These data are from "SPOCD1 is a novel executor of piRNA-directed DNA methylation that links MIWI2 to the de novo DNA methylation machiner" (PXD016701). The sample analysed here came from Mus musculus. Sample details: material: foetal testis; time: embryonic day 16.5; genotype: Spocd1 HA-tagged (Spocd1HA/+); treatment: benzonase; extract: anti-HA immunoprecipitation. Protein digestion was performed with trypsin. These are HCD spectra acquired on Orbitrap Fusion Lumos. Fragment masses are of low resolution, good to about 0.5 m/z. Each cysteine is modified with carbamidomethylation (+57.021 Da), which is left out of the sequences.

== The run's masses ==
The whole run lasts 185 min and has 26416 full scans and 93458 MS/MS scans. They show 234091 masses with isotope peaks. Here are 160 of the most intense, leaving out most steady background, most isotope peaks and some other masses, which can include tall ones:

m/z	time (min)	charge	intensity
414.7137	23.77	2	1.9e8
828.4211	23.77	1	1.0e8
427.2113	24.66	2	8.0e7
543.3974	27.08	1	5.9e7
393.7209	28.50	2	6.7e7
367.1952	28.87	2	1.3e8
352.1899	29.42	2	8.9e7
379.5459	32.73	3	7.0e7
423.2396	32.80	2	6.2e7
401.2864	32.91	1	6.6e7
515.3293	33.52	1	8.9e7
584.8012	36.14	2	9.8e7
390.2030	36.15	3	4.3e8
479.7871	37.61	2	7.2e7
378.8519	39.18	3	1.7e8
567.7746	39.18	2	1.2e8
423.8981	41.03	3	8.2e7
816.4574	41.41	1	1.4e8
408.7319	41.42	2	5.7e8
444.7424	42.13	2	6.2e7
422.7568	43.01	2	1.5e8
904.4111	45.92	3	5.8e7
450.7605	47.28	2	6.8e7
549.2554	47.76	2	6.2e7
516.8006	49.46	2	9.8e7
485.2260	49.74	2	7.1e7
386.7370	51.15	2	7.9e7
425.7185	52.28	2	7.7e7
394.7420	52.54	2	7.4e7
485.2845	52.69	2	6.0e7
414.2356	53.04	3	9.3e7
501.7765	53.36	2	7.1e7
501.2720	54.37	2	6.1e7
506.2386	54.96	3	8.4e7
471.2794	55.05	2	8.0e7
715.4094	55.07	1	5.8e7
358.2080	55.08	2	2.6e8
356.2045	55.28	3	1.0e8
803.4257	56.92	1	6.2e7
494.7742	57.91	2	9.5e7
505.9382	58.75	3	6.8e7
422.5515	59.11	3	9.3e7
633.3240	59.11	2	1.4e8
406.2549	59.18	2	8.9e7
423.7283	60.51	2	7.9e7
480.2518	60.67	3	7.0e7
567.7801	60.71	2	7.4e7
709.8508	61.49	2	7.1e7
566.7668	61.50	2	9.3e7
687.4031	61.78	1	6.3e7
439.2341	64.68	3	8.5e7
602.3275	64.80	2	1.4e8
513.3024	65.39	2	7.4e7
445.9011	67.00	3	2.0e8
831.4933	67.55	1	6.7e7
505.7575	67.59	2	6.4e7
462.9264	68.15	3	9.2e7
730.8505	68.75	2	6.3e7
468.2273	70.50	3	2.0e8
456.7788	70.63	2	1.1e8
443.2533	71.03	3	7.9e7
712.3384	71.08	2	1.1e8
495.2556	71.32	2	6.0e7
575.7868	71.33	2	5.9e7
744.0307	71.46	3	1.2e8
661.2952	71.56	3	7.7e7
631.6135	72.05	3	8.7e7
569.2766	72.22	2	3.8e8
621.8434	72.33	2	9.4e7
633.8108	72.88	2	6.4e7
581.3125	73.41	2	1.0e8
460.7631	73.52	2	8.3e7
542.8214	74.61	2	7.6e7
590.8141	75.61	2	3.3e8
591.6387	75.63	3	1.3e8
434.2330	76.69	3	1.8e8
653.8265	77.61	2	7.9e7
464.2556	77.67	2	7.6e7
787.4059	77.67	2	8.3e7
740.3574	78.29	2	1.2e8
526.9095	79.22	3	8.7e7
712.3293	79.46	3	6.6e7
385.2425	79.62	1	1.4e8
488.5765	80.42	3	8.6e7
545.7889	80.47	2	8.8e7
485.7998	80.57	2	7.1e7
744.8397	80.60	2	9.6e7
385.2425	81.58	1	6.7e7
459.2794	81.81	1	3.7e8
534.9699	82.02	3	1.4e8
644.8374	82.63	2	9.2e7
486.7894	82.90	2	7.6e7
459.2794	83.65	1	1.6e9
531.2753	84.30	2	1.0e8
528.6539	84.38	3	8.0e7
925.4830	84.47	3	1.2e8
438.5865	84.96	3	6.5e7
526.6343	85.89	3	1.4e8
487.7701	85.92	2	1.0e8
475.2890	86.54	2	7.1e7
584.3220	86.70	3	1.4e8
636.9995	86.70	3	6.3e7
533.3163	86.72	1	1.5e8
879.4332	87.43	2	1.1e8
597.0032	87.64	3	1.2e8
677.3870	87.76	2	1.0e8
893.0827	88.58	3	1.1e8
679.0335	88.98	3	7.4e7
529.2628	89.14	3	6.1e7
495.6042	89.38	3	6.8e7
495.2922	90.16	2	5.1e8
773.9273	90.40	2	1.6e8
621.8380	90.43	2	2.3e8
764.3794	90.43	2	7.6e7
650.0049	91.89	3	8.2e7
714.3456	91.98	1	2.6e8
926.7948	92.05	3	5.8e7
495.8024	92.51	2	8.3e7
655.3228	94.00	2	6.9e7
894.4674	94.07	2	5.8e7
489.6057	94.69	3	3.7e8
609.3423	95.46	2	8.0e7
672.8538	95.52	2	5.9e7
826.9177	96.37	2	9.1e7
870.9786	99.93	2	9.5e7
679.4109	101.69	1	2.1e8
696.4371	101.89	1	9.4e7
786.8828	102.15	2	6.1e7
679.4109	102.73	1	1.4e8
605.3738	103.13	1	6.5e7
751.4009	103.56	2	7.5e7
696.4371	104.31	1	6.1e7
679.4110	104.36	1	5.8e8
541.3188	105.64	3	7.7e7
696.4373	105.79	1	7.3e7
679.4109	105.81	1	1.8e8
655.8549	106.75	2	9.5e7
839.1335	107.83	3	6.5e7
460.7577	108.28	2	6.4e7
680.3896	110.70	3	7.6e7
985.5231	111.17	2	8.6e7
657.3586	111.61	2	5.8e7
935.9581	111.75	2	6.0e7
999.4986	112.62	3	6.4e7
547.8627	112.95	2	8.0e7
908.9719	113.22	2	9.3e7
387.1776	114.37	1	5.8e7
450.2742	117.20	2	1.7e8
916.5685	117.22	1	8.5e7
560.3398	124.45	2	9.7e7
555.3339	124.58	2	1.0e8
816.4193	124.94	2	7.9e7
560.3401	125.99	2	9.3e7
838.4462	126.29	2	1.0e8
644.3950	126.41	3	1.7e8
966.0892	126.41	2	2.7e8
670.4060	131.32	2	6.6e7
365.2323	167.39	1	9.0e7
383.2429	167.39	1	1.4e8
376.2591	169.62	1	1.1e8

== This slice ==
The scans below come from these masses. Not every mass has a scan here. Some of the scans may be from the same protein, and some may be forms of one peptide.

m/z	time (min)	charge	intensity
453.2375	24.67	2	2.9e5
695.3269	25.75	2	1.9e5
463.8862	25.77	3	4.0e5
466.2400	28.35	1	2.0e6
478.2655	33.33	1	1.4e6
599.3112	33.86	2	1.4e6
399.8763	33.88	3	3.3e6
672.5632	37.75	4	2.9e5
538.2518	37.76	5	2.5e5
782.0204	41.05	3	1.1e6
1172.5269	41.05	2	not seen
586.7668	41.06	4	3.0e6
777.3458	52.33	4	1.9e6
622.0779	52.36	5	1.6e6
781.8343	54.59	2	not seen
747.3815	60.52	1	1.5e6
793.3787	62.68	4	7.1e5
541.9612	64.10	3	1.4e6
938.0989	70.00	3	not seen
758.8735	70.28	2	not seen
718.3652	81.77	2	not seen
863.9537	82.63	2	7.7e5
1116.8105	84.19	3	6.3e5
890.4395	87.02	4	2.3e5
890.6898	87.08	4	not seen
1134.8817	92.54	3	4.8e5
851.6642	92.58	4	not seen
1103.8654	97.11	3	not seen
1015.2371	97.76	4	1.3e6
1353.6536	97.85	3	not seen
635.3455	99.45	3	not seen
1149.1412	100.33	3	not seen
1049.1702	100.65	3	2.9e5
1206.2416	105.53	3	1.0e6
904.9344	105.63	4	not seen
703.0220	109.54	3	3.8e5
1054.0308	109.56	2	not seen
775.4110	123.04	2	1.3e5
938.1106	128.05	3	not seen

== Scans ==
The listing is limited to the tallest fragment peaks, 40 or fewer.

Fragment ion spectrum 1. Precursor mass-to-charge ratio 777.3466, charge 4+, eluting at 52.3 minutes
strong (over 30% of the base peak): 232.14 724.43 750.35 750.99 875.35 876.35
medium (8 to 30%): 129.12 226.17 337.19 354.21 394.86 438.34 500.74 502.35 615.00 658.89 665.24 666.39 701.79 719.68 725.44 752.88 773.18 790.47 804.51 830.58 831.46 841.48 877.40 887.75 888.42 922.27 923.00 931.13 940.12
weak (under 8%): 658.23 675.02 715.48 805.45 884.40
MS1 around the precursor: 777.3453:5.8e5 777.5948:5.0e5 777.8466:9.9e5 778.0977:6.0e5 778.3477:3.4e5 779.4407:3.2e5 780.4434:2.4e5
Putative IDs:
1) VDQDKDRDCSLDCPSSPQKPLCASDGR | 99%
What each peak is:
y8: 875.35
y8+i: 876.35
b12(2+): 724.43
y2: 232.14
y14(2+): 750.35
b13(2+): 804.51
y11(2+): 615.00
y15(2+): 830.58
y8(2+): 438.34
precursor-H2O(4+): 773.18
y24(3+): 922.27
y6: 665.24
b16-H2O(2+): 931.13
y9(2+): 502.35
b16(2+): 940.12
y14(3+): 500.74
y13(2+): 701.79
y12(2+): 658.23
b12-H2O(2+): 715.48

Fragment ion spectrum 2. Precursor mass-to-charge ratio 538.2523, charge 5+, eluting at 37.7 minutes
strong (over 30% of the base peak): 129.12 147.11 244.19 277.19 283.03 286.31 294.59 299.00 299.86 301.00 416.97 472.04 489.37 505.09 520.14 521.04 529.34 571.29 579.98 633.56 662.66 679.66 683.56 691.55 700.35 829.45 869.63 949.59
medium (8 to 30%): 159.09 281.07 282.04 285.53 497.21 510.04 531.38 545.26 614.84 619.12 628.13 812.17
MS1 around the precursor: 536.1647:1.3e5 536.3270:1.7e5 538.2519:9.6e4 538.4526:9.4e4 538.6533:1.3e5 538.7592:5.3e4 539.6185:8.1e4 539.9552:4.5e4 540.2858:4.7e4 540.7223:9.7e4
Putative IDs:
1) TNKNSASSCDQEHQSALEEAKQPK | 99%
What each peak is:
y16(3+): 633.56
y17(3+): 662.66
y18(3+): 691.55
y5(2+): 286.31
y15(2+): 869.63
y1-H2O: 129.12
y15(3+): 579.98
y7: 829.45
y2: 244.19
y6: 700.35
y1: 147.11
y5: 571.29
y12(2+): 683.56
y16(2+): 949.59
b5: 545.26
y14(2+): 812.17
y11(2+): 614.84

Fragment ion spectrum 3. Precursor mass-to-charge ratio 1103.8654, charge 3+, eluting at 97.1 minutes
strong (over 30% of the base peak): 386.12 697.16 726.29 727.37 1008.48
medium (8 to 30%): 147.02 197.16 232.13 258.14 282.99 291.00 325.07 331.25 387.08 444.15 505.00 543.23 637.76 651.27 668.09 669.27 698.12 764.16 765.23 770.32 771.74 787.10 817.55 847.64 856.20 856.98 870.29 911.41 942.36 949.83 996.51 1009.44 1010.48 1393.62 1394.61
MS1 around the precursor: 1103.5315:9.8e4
Putative IDs:
1) VNEDTM(+15.99)ELIRGPDGVCIPCQPGQPGQLVGR as its M+1 isotope | 90%
What each peak is:
y7: 726.29
y7+i: 727.37
y10: 1008.48
y13(2+): 697.16
y10+i: 1009.44
y10(2+): 505.00
y2: 232.13
y13: 1393.62
y9: 911.41
b11(2+): 637.76
y4: 444.15
b3-H2O: 325.07
y3: 331.25
b17-NH3(2+) or b17-H2O(2+): 949.83

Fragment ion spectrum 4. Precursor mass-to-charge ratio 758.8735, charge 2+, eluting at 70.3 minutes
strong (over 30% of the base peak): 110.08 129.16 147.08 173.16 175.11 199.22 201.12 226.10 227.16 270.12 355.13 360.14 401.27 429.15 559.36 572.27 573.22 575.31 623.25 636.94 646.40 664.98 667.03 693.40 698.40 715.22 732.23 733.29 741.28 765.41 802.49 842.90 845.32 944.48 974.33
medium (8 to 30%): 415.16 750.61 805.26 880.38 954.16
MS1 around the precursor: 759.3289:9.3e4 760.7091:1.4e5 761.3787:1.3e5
Putative IDs:
1) LLQSTELCPDGGAR | 99%
What each peak is:
a2: 199.22
y6: 572.27
y7: 732.23
y4: 360.14
y8: 845.32
b2: 227.16
y1: 175.11
y6+i: 573.22
b3: 355.13
y9: 974.33
y7+i: 733.29
precursor-NH3(2+): 750.61

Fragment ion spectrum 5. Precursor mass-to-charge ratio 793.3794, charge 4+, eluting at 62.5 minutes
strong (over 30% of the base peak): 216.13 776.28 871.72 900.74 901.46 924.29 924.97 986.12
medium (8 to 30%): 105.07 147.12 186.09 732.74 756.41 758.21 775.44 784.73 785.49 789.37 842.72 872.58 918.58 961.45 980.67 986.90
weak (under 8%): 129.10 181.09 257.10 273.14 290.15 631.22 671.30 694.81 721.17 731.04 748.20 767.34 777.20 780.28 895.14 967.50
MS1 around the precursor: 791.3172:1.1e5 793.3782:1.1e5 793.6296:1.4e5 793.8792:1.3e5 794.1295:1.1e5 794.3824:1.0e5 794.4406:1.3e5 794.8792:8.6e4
Putative IDs:
1) SQGQASSCVALASPRPPSQTRDEEPCAGVK | 90%
What each peak is:
y25(3+): 900.74
y26(3+): 924.29
y24(3+): 871.72
y28(3+): 986.12
b2: 216.13
y23(3+): 842.72
y21(3+): 756.41
y1: 147.12
y20(3+): 732.74
b3: 273.14
y18(3+): 671.30
y19(3+): 694.81
y1-H2O: 129.10

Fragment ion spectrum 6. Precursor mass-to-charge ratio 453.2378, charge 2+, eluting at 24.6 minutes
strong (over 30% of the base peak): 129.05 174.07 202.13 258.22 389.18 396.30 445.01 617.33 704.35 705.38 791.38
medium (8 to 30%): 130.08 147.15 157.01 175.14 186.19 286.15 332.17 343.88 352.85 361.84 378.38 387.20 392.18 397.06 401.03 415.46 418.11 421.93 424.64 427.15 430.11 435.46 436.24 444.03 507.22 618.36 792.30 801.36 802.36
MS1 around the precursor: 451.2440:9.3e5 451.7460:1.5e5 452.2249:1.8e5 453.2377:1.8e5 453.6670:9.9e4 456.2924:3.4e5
Putative IDs:
1) NSSGDIGKK | 99%
What each peak is:
precursor-NH3(2+): 445.01
y7: 704.35
a2: 174.07
y6: 617.33
b2: 202.13
y8: 791.38
y7+i: 705.38
y1-H2O: 129.05
y8(2+): 396.30
y3: 332.17
y1: 147.15
y7(2+): 352.85
y6+i: 618.36
y8+i: 792.30

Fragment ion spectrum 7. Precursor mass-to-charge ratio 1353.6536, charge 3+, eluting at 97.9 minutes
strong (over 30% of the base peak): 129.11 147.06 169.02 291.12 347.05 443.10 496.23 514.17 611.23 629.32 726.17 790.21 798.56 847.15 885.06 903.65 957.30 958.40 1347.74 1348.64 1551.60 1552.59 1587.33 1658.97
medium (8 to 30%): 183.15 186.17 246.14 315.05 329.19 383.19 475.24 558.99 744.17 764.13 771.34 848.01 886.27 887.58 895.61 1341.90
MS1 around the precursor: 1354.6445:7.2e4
Putative IDs:
1) EGAGKADDAAAPALETQPQGDEEDIASRYPTLWTEQVK as its M+1 isotope | 75%
2) EGAGKADDAAAPALETQ(+0.98)PQGDEEDIASRYPTLWTEQVK | 5%
The extra dalton could be deamidation or an isotope peak.
What each peak is (top candidate):
y27(2+): 1551.60
y1: 147.06
b11: 957.30
b6: 514.17
b7-H2O: 611.23
y1-H2O: 129.11
y6: 790.21
b11+i: 958.40
b7: 629.32
b6-H2O: 496.23
b5: 443.10
b2-H2O: 169.02
b8: 744.17
b4: 315.05
y2: 246.14

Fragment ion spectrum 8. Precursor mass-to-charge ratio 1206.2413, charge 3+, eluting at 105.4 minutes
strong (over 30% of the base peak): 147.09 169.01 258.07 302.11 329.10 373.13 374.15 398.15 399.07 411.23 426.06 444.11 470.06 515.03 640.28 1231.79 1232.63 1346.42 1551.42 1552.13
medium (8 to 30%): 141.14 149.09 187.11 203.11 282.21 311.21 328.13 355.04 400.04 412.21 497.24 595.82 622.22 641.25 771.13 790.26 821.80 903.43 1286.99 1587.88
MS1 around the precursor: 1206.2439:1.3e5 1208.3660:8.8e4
Putative IDs:
1) ADDAAAPALETQPQGDEEDIASRYPTLWTEQVK as its M+1 isotope | 40%
What each peak is:
y21(2+): 1231.79
b5: 444.11
b4: 373.13
b3: 302.11
y1: 147.09
b6: 515.03
y23(2+): 1346.42
y27(2+): 1551.42
b2-H2O: 169.01
b5-H2O: 426.06
y21(3+): 821.80
y6: 790.26
b2: 187.11
b4-H2O: 355.04
y22-H2O(2+) or y22-NH3(2+): 1286.99
b6-H2O: 497.24
y7: 903.43

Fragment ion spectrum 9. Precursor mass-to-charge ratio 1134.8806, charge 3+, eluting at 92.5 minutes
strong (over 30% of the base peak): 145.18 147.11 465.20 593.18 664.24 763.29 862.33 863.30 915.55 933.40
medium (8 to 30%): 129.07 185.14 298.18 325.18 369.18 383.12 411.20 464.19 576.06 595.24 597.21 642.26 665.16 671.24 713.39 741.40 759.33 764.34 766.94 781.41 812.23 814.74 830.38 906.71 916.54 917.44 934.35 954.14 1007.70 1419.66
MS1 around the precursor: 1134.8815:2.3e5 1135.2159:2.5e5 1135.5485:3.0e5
Putative IDs:
1) EKTDADVASQVSSAPSPSLLGEDGQAVVAQCASK | 90%
What each peak is:
y7: 763.29
y6: 664.24
y8: 862.33
y9: 933.40
y4: 465.20
y18(2+): 915.55
y5: 593.18
y1: 147.11
y8+i: 863.30
y20(2+): 1007.70
y7+i: 764.34
y6+i: 665.16
b8: 830.38
b8-H2O: 812.23
y9+i: 934.35
y14: 1419.66
b7: 759.33
y1-H2O: 129.07
y15(2+): 766.94
b6-H2O: 642.26

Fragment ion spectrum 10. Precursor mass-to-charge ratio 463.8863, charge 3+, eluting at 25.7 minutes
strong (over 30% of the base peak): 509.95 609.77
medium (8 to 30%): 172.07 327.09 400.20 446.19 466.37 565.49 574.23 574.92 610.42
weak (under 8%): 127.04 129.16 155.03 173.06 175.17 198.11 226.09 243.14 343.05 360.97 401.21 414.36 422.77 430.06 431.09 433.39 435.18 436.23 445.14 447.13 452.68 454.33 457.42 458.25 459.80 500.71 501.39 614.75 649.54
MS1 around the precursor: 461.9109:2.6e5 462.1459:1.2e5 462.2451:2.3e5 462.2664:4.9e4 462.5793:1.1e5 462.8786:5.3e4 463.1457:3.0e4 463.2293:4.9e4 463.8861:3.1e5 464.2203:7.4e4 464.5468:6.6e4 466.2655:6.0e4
Putative IDs:
1) GNAESSSSNRQPR | 99%
What each peak is:
y9(2+): 509.95
y11(2+): 609.77
y10(2+): 574.23
b2: 172.07
y8(2+): 466.37
y10-H2O(2+): 565.49
y3: 400.20
y7(2+): 422.77
b2-NH3: 155.03
b3: 243.14
y1: 175.17
b3-NH3: 226.09

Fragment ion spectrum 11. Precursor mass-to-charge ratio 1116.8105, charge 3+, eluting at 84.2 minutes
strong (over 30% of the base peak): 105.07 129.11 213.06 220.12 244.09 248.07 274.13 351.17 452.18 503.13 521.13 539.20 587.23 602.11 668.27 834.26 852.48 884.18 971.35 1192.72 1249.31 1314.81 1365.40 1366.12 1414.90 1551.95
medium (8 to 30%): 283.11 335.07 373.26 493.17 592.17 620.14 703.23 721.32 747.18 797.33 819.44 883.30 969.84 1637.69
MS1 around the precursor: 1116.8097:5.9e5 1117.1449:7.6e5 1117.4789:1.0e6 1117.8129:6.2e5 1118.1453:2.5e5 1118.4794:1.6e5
Putative IDs:
1) SCSGEVTMLCSAGAGDKPEEDPVSSEESTGFK | 99%
What each peak is:
b2: 248.07
y26(2+): 1365.40
b5: 521.13
y5: 539.20
y24(2+): 1249.31
y8: 884.18
y25(2+): 1314.81
b5-H2O: 503.13
y9: 971.35
y1-H2O: 129.11
y6: 668.27
y4: 452.18
y3: 351.17
b8-H2O: 834.26
y23(2+): 1192.72
a2: 220.12
y27(2+): 1414.90
y16(2+): 883.30
y7: 797.33
b6: 620.14
b3: 335.07
b7: 721.32
y15: 1637.69
b7-H2O: 703.23
a6: 592.17
a5: 493.17
y18(2+) or b19(2+): 969.84
y15(2+): 819.44

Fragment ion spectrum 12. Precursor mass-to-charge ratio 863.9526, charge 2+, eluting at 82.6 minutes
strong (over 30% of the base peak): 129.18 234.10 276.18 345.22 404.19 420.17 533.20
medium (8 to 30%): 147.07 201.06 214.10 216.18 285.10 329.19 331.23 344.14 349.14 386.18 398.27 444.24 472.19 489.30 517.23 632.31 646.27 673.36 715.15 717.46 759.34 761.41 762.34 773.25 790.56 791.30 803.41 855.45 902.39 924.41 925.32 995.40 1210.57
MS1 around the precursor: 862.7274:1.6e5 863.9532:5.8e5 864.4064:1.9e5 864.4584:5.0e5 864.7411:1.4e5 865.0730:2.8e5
Putative IDs:
1) FKQISQAYEVLADSK | 99%
What each peak is:
y1-H2O: 129.18
b3: 404.19
b2: 276.18
y2: 234.10
y5: 533.20
y4: 420.17
b4: 517.23
y8: 924.41
y6: 632.31
y14(2+): 790.56
y9: 995.40
y13-H2O(2+): 717.46
y3: 349.14
y7: 761.41
y1: 147.07
y8+i: 925.32
y11: 1210.57
b3-H2O: 386.18
y7+i: 762.34
a4: 489.30
b7: 803.41
y2-H2O: 216.18

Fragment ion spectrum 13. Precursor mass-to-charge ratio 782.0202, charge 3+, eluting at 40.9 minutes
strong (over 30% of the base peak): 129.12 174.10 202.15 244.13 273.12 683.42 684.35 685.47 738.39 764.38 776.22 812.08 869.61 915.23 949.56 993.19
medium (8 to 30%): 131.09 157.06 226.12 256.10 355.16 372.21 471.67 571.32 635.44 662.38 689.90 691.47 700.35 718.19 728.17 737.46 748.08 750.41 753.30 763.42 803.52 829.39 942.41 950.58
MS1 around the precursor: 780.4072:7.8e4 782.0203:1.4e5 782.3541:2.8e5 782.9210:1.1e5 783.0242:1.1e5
Compared with scan 2, the neutral mass is about 343.19 Da lighter. Recurring here: that scan's y6, y7, y12(2+), y14(2+), y15(2+), y16(2+), y17(3+) and y18(3+). Moved by the same mass: that scan's b5 to 202.15 (b2 here).
Putative IDs:
1) NSASSCDQEHQSALEEAKQPK | 99%
What each peak is:
b2: 202.15
y12(2+): 683.42
y2: 244.13
a2: 174.10
y15(2+): 869.61
b3: 273.12
y17(2+): 993.19
y16(2+): 949.56
y1-H2O: 129.12
precursor-H2O(3+): 776.22
y14(2+): 812.08
y5: 571.32
y3-NH3: 355.16
y2-H2O: 226.12
y7: 829.39
y13(2+): 748.08
y17(3+): 662.38
b3-NH3: 256.10
y3: 372.21
y18(3+): 691.47
y6: 700.35
y8: 942.41
y8(2+): 471.67

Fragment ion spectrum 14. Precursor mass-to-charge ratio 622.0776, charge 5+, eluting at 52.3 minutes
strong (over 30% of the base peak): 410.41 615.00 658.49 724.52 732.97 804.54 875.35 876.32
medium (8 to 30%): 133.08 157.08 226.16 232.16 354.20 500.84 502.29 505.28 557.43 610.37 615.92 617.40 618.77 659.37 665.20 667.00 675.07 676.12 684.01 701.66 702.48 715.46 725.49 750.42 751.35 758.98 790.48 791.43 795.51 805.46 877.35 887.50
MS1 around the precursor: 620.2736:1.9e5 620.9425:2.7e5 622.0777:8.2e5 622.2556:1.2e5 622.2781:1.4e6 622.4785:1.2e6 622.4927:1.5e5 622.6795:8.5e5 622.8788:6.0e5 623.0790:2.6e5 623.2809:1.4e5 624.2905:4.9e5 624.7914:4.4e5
Same neutral mass as scan 1, at another charge and at about the same time. Shared peaks include scan 1's y2, y6, y8, y9(2+), y11(2+), y12(2+), y14(2+) and y14(3+).
Putative IDs:
1) VDQDKDRDCSLDCPSSPQKPLCASDGR | 99%
What each peak is:
b12(2+): 724.52
y11(2+): 615.00
y8: 875.35
b13(2+): 804.54
y12(2+): 658.49
y8+i: 876.32
y14(2+): 750.42
y2: 232.16
precursor-H2O(5+): 618.77
b11(2+): 667.00
y14(3+): 500.84
b13-H2O(2+): 795.51
y9(2+): 502.29
b10(2+): 610.37
y6: 665.20
y1-H2O: 157.08
y5: 505.28

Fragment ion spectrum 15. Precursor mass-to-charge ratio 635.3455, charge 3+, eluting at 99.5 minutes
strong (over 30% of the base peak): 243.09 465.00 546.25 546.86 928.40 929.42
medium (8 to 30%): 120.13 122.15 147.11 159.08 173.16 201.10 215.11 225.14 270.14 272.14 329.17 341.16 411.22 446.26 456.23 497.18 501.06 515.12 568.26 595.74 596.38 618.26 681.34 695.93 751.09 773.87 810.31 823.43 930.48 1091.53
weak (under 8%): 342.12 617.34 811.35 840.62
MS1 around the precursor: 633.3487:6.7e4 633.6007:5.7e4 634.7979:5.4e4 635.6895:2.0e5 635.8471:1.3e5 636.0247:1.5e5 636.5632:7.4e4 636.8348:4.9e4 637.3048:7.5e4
Putative IDs: none found

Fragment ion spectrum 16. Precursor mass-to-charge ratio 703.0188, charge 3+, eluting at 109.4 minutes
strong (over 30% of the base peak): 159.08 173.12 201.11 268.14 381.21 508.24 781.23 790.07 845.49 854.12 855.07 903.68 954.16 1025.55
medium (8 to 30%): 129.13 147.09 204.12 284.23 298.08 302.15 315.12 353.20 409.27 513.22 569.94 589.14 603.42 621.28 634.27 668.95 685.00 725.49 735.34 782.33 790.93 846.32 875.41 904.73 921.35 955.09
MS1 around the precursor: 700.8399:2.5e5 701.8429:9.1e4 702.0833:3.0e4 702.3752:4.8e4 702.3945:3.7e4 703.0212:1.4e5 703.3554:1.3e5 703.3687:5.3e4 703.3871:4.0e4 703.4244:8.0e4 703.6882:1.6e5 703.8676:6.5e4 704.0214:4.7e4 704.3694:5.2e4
Putative IDs:
1) SITVQELMGCLGVTREEGK | 99%
What each peak is:
a2: 173.12
y15(2+): 854.12
y17(2+): 954.16
b2: 201.11
y16(2+): 903.68
y14(2+): 790.07
y11(2+): 603.42
y13(2+): 725.49
y1: 147.09
y12(2+): 668.95
b3-H2O: 284.23
y2: 204.12
y1-H2O: 129.13
b3: 302.15
y8: 875.41
y3-H2O: 315.12
y15(3+): 569.94

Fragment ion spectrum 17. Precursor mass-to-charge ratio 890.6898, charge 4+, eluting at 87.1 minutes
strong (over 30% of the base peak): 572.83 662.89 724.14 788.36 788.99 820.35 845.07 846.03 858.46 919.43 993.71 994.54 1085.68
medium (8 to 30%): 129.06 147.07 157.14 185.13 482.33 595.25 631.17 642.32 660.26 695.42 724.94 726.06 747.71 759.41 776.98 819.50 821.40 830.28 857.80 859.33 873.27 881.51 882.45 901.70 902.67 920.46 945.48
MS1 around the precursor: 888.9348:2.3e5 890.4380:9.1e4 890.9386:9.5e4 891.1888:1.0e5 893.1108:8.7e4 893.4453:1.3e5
Putative IDs:
1) EKTDADVASQVSSAPSPSLLGEDGQAVVAQCASKR as its M+1 isotope | 90%
What each peak is:
y19(3+): 662.89
y19(2+): 993.71
y16(2+): 845.07
y7: 820.35
y15(2+): 788.36
y21(3+): 724.14
b11(2+): 572.83
y8: 919.43
y21(2+) or b22(2+): 1085.68
y17(2+): 901.70
y26(3+): 881.51
b14(2+) or y13(2+): 695.42
y1-H2O: 157.14
b7: 759.41
b6: 660.26
b8: 830.28
b6-H2O: 642.32
y8+i: 920.46
y7+i: 821.40
y23(3+): 776.98
y22(3+): 747.71

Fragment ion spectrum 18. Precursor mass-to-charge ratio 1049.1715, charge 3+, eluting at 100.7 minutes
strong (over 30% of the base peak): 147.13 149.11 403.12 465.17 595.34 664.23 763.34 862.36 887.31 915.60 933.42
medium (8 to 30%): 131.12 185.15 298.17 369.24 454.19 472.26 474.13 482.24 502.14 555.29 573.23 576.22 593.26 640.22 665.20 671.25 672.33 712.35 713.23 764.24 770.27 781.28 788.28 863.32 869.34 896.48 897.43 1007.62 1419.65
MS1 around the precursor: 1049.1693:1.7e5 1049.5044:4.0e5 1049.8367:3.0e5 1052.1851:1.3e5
Relative to scan 9, the neutral mass is about 257.13 Da lighter. Shared peaks include scan 9's y5, y6, y7, y8, y9, y14, y18(2+) and y20(2+). Shifted by that mass: scan 9's b7 to 502.14 (b5 here), b8 to 573.23 (b6 here).
Putative IDs:
1) TDADVASQVSSAPSPSLLGEDGQAVVAQCASK | 90%
What each peak is:
y1: 147.13
y6: 664.23
y7: 763.34
y4: 465.17
y8: 862.36
y9: 933.42
b9: 887.31
y18(2+): 915.60
b4: 403.12
y5: 593.26
y7+i: 764.24
b6: 573.23
b5: 502.14
b8: 788.28
b9-H2O: 869.34
y6+i: 665.20
y20(2+): 1007.62
a5: 474.13
b8-H2O: 770.27
y5-NH3: 576.22
y8+i: 863.32
y14: 1419.65

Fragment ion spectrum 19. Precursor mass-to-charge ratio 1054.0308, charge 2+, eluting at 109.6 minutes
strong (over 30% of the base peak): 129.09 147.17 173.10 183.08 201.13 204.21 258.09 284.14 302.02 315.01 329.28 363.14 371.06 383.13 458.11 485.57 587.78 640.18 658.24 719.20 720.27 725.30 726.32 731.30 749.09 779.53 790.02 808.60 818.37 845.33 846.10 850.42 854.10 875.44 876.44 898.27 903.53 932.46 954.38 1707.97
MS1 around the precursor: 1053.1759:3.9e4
Same neutral mass as scan 16, at another charge and at about the same time. Recurring here: scan 16's y1, y2, y8, y13(2+), y14(2+), y15(2+), y16(2+) and y17(2+).
Putative IDs:
1) SITVQELMGCLGVTREEGK | 99%
What each peak is:
y6: 719.20
b3-H2O: 284.14
a2: 173.10
y17(2+): 954.38
b2: 201.13
b3: 302.02
y1: 147.17
y8: 875.44
b2-H2O: 183.08
y2: 204.21
b6: 658.24
y16(2+): 903.53
b4-H2O: 383.13
y1-H2O: 129.09
b6-H2O: 640.18
y6+i: 720.27
y15(2+): 854.10
y7: 818.37
y14(2+): 790.02
y13(2+): 725.30

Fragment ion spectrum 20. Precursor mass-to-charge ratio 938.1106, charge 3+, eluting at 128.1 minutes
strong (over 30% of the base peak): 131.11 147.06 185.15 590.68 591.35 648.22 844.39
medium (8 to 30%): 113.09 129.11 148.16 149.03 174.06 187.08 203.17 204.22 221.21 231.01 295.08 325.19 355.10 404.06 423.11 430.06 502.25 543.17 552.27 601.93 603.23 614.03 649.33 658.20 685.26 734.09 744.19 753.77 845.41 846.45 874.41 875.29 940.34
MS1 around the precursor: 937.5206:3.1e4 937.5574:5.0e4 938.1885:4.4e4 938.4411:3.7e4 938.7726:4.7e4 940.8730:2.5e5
Putative IDs: not identified

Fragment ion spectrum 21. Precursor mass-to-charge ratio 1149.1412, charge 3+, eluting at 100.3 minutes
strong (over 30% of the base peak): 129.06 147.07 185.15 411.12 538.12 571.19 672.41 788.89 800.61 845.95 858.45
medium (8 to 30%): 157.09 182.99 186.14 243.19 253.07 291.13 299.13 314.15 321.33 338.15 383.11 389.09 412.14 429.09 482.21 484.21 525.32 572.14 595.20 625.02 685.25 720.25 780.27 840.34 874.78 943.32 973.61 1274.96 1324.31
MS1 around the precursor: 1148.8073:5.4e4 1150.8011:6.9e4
Putative IDs: no reliable match

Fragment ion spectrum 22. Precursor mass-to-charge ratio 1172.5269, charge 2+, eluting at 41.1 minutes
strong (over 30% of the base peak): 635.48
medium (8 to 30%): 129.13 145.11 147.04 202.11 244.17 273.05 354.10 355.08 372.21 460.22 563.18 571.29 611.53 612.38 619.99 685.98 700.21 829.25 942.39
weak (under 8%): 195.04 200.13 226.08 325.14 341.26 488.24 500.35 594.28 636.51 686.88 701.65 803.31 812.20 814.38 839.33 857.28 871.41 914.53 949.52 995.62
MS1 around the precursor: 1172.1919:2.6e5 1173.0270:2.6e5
Same neutral mass as scan 13, at another charge and at about the same time. The peaks in common include that scan's b3, y2, y3, y5, y6, y7, y8 and y16(2+).
Putative IDs:
1) NSASSCDQEHQSALEEAKQPK | 99%
What each peak is:
y3-NH3: 355.08
y5: 571.29
y2: 244.17
y3-H2O: 354.10
y1-H2O: 129.13
y3: 372.21
y8: 942.39
y6: 700.21
y7: 829.25
b2: 202.11
y1: 147.04
b3: 273.05
y4: 500.35
y9-H2O: 995.62
y2-H2O: 226.08
y16(2+): 949.52

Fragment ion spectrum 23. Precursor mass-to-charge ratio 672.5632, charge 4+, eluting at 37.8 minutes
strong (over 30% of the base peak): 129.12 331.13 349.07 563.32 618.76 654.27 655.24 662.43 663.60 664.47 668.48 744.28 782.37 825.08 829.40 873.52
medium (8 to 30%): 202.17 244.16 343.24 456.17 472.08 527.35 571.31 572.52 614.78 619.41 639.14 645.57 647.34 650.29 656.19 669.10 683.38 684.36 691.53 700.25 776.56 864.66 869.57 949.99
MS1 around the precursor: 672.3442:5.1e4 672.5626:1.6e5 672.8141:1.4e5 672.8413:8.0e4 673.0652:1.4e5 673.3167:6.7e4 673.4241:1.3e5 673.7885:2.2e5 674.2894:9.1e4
Same neutral mass as scan 2, in a different charge state and at about the same time. Recurring here: that scan's y2, y5, y6, y7, y15(2+) and y18(3+).
Putative IDs:
1) TNKNSASSCDQEHQSALEEAKQPK | 99%
What each peak is:
b18(3+): 663.60
y22(3+): 825.08
y1-H2O: 129.12
y21(3+): 782.37
y7: 829.40
b16(2+): 873.52
y20(3+): 744.28
y18(3+): 691.53
b5-H2O: 527.35
y12(3+): 456.17
y15(2+): 869.57
y2: 244.16
y6: 700.25
y5: 571.31
y12(2+) or y6-NH3: 683.38
y8(2+): 472.08

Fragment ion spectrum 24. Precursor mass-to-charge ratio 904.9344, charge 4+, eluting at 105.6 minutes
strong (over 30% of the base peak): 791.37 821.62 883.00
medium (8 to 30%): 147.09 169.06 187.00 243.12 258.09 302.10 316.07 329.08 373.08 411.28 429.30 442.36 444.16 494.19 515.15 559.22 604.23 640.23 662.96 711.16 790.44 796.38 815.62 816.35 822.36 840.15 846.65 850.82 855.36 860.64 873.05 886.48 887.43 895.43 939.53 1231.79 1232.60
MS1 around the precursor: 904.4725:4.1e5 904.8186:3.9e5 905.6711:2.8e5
Putative IDs:
1) ADDAAAPALETQPQGDEEDIASRYPTLWTEQVK as its M+1 isotope | 90%
What each peak is:
y21(3+): 821.62
y21(2+): 1231.79
b5: 444.16
y1: 147.09
y6: 790.44
y7-NH3: 886.48
b2: 187.00
b6: 515.15
b4: 373.08
b3: 302.10
y14(2+): 846.65
y5: 604.23
y11(2+): 711.16
b2-H2O: 169.06
b9: 796.38

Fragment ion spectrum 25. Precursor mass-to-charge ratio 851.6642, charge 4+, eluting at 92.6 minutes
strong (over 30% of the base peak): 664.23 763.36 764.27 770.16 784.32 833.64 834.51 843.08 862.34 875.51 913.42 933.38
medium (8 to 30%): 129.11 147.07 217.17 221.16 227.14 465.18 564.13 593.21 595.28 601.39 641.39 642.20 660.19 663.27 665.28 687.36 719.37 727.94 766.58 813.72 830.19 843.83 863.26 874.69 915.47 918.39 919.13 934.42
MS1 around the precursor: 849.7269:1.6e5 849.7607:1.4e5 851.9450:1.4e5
Putative IDs:
1) EKTDADVASQVSSAPSPSLLGEDGQAVVAQCASK as its M+1 isotope | 90%
What each peak is:
y7: 763.36
y6: 664.23
y8: 862.34
y7+i: 764.27
y9: 933.38
y6+i: 665.28
b8: 830.19
y4: 465.18
y8+i: 863.26
y18(2+) or y9-H2O: 915.47
b6: 660.19
y1: 147.07
y5: 593.21
y9+i: 934.42

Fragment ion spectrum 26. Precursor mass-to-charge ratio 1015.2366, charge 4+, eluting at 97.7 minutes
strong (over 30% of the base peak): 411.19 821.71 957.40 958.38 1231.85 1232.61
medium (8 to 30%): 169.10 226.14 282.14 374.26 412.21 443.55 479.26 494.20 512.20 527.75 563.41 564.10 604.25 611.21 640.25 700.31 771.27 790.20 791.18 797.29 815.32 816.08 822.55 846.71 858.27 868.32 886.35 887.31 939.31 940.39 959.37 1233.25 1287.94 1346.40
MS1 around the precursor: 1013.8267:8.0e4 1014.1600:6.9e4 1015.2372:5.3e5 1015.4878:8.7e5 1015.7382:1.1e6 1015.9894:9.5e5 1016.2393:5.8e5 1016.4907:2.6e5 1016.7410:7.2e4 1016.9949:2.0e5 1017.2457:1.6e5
Putative IDs:
1) EGAGKADDAAAPALETQPQGDEEDIASRYPTLWTEQVK | 90%
What each peak is:
y21(2+): 1231.85
y21(3+): 821.71
b11: 957.40
b11+i: 958.38
b10: 886.35
b2-H2O: 169.10
y6 or y13(2+): 790.20
b11-H2O: 939.31
b13(2+): 563.41
b10-H2O: 868.32
y14(2+): 846.71
b12(2+): 527.75
b7-H2O: 611.21
b11-H2O+i: 940.39
b10+i: 887.31
y5: 604.25
b11(2+): 479.26
y23(2+): 1346.40
a10 or y22-H2O(3+): 858.27
b9: 815.32
y3: 374.26
b9-H2O: 797.29

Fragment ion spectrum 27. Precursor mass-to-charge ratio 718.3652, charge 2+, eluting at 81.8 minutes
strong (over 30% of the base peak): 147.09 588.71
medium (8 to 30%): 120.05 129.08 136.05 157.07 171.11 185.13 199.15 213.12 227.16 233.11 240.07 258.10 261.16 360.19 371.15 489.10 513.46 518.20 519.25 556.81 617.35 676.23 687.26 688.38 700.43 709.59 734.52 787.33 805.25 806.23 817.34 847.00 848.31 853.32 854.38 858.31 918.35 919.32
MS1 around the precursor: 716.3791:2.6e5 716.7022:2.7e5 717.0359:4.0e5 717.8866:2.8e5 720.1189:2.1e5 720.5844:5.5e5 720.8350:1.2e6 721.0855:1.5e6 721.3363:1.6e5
Putative IDs:
1) ASVLFIEGNM(+15.99)NPK | 99%
What each peak is:
y1: 147.09
y7: 805.25
b3-H2O: 240.07
y8: 918.35
y6: 676.23
imm(F): 120.05
b3: 258.10
y1-H2O: 129.08
b8: 817.34
b4: 371.15
b5: 518.20
y7+i: 806.23
y8+i: 919.32

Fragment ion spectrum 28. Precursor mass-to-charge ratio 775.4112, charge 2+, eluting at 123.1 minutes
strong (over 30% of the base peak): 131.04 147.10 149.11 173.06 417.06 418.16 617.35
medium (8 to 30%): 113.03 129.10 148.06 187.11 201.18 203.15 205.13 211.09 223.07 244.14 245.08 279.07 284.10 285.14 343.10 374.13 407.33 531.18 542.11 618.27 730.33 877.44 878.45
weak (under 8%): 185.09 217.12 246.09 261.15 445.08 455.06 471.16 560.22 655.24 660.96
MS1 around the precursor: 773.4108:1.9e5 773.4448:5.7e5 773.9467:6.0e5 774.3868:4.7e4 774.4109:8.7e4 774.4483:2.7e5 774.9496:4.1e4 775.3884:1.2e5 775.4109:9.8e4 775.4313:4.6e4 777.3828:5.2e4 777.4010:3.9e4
Putative IDs:
1) SIEDDIFIPLYPK | 99%
What each peak is:
y1: 147.10
a2: 173.06
y5: 617.35
b2: 201.18
y2: 244.14
y1-H2O: 129.10
y7: 877.44
y5+i: 618.27
y7+i: 878.45
y6: 730.33
y3: 407.33
b5-H2O: 542.11
b4: 445.08
b6-H2O: 655.24
b5: 560.22

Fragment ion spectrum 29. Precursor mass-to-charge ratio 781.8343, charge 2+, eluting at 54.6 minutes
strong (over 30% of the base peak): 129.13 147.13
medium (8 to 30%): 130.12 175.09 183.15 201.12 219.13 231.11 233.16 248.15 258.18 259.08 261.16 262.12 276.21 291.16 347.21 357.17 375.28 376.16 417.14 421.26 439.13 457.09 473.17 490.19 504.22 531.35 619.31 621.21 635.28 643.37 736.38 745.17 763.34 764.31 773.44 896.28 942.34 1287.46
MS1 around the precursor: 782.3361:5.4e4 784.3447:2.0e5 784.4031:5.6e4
Putative IDs:
1) KFVEYCDMNNDK | 99%
What each peak is:
y1-H2O: 129.13
y1: 147.13
b3: 375.28
b2: 276.21
y3: 376.16
y7: 896.28
a3: 347.21
y5: 621.21
y4: 490.19
y6: 736.38
b4: 504.22
y2: 262.12
b3-H2O: 357.17
b2-NH3: 259.08
y4-NH3: 473.17
b7: 942.34
a2: 248.15
b2-H2O: 258.18
y10-H2O(2+): 635.28
y10: 1287.46

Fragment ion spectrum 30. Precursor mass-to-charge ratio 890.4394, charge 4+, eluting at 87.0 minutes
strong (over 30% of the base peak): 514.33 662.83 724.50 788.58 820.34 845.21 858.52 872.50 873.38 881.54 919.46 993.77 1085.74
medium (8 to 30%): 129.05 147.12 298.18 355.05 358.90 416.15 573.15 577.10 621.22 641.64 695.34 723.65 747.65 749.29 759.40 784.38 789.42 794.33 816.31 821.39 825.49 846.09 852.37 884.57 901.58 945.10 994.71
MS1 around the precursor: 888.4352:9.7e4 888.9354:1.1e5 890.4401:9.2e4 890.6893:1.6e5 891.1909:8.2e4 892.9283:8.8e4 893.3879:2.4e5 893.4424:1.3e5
Compared with scan 9, the neutral mass is about 156.11 Da heavier. Shared peaks include that scan's b7. Moved by the same mass, divided by the ion's charge: that scan's y4 to 621.22 (y5 here), y5 to 749.29 (y6 here), y6 to 820.34 (y7 here), y7 to 919.46 (y8 here), y15(2+) to 845.21 (y16(2+) here).
Putative IDs:
1) EKTDADVASQVSSAPSPSLLGEDGQAVVAQCASKR | 99%
What each peak is:
y15(2+): 788.58
y19(3+): 662.83
y16(2+): 845.21
y19(2+): 993.77
y7: 820.34
y8: 919.46
y21(2+) or b22(2+): 1085.74
y26(3+): 881.54
y6: 749.29
b7: 759.40
y5: 621.22
y17(2+): 901.58
b8(2+): 416.15
y18(2+): 945.10
y22(3+): 747.65
b14(2+) or y13(2+): 695.34

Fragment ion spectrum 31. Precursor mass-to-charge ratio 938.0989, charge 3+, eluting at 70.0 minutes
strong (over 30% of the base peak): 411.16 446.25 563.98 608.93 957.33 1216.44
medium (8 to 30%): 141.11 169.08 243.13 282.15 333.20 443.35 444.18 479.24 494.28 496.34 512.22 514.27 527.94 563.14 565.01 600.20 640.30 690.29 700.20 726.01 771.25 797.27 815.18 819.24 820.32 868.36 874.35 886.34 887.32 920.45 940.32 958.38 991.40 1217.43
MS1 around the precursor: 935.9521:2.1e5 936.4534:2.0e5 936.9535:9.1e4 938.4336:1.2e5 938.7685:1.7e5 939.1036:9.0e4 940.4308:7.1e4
Against scan 26, the neutral mass is about 1245.64 Da lighter. The peaks in common include scan 26's b9, b10, b11, b11(2+), b12(2+) and b13(2+). Shifted by that mass, divided by the ion's charge: scan 26's y21(2+) to 608.93 (y11(2+) here).
Putative IDs:
1) EGAGKADDAAAPALETQPQGDEEDIASR | 99%
What each peak is:
y11(2+): 608.93
b11: 957.33
y11: 1216.44
y4: 446.25
b10: 886.34
y9: 991.40
b11+i: 958.38
y3: 333.20
y7: 819.24
b2-H2O: 169.08
b12(2+): 527.94
y11+i: 1217.43
b10-H2O: 868.36
b6: 514.27
y6: 690.29
y7+i: 820.32
b11(2+): 479.24
b9: 815.18
b16-H2O(2+): 726.01
b10+i: 887.32
b13(2+): 563.14
b10(2+): 444.18
b11-NH3 or b20(2+): 940.32
b9-H2O: 797.27
y9(2+) or b6-H2O: 496.34
b5: 443.35

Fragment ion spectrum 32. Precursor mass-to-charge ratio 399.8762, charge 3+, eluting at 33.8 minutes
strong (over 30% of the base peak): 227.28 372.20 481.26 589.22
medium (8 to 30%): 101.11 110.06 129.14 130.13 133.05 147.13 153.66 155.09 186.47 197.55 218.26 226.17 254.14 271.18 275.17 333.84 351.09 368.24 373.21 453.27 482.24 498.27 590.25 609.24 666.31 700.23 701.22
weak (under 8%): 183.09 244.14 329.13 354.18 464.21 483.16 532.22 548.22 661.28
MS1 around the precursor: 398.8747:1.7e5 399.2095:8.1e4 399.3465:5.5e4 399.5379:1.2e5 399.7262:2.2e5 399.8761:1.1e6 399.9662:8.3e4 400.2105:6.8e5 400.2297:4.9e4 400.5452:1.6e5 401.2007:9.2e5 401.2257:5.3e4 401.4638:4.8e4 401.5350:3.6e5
Putative IDs:
1) NRPLQGCPGAK | 99%
What each peak is:
y4: 372.20
b4: 481.26
y6: 589.22
b2: 271.18
a4 or b8-H2O(2+): 453.27
y4+i: 373.21
y1-H2O: 129.14
b2-NH3: 254.14
b4+i: 482.24
y3: 275.17
y2: 218.26
y6+i: 590.25
y1: 147.13
b6: 666.31
b3: 368.24
b5: 609.24
b6(2+): 333.84
y4-H2O: 354.18
y5: 532.22

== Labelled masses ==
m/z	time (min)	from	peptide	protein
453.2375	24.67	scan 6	NSSGDIGKK	Smoc2
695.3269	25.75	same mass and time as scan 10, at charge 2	GNAESSSSNRQPR	Smoc2
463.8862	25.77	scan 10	GNAESSSSNRQPR	Smoc2
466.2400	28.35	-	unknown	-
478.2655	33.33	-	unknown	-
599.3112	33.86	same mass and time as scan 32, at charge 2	NRPLQGCPGAK	Smoc2
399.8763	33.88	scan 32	NRPLQGCPGAK	Smoc2
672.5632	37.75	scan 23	TNKNSASSCDQEHQSALEEAKQPK	Smoc2
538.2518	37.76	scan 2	TNKNSASSCDQEHQSALEEAKQPK	Smoc2
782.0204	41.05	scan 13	NSASSCDQEHQSALEEAKQPK	Smoc2
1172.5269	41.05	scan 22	NSASSCDQEHQSALEEAKQPK	Smoc2
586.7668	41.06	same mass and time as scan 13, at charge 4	NSASSCDQEHQSALEEAKQPK	Smoc2
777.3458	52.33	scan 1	VDQDKDRDCSLDCPSSPQKPLCASDGR	Smoc2
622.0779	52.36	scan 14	VDQDKDRDCSLDCPSSPQKPLCASDGR	Smoc2
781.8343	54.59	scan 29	KFVEYCDMNNDK	Smoc2
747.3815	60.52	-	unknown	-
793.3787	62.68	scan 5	SQGQASSCVALASPRPPSQTRDEEPCAGVK	Pwwp3a
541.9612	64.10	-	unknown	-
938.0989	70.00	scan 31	EGAGKADDAAAPALETQPQGDEEDIASR	Smoc2
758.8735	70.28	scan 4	LLQSTELCPDGGAR	Hps6
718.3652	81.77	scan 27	ASVLFIEGNM(+15.99)NPK	Pwwp3a
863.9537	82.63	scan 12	FKQISQAYEVLADSK	Dnaja1
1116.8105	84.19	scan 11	SCSGEVTMLCSAGAGDKPEEDPVSSEESTGFK	Pwwp3a
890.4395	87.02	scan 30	EKTDADVASQVSSAPSPSLLGEDGQAVVAQCASKR	Pwwp3a
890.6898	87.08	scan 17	EKTDADVASQVSSAPSPSLLGEDGQAVVAQCASKR as its M+1 isotope	Pwwp3a
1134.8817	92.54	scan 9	EKTDADVASQVSSAPSPSLLGEDGQAVVAQCASK	Pwwp3a
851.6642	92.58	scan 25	EKTDADVASQVSSAPSPSLLGEDGQAVVAQCASK as its M+1 isotope	Pwwp3a
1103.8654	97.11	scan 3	VNEDTM(+15.99)ELIRGPDGVCIPCQPGQPGQLVGR as its M+1 isotope	Slc27a4
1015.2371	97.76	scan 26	EGAGKADDAAAPALETQPQGDEEDIASRYPTLWTEQVK	Smoc2
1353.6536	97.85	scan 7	EGAGKADDAAAPALETQPQGDEEDIASRYPTLWTEQVK as its M+1 isotope (uncertain)	Smoc2, if the peptide is right
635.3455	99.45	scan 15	unknown	-
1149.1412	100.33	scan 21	unknown	-
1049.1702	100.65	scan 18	TDADVASQVSSAPSPSLLGEDGQAVVAQCASK	Pwwp3a
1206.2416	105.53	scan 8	ADDAAAPALETQPQGDEEDIASRYPTLWTEQVK as its M+1 isotope (only a guess)	Smoc2, if the peptide is right
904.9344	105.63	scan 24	ADDAAAPALETQPQGDEEDIASRYPTLWTEQVK as its M+1 isotope	Smoc2
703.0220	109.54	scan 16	SITVQELMGCLGVTREEGK	Smoc2
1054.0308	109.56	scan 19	SITVQELMGCLGVTREEGK	Smoc2
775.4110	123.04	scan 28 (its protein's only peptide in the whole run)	SIEDDIFIPLYPK	Gcfc2 (rests on one peptide)
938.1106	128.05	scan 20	unknown	-

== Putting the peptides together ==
- Scans 1, 2, 6, 10, 13, 14, 16, 19, 22, 23, 24, 26, 29, 31 and 32: 11 peptides of SPARC-related modular calcium-binding protein 2 (Smoc2, Q8CD91). These scans cover residues 32-58, 165-202, 208-231, 298-308, 362-370, 391-421 and 432-444 of its 447 residues. Scans 7 and 8 may belong here too.
- Scans 5, 9, 11, 17, 18, 25, 27 and 30: 6 peptides of PWWP domain-containing DNA repair factor 3A (Pwwp3a, Q6DID5). These scans cover residues 121-155, 239-268, 322-353 and 411-423 of its 682 residues.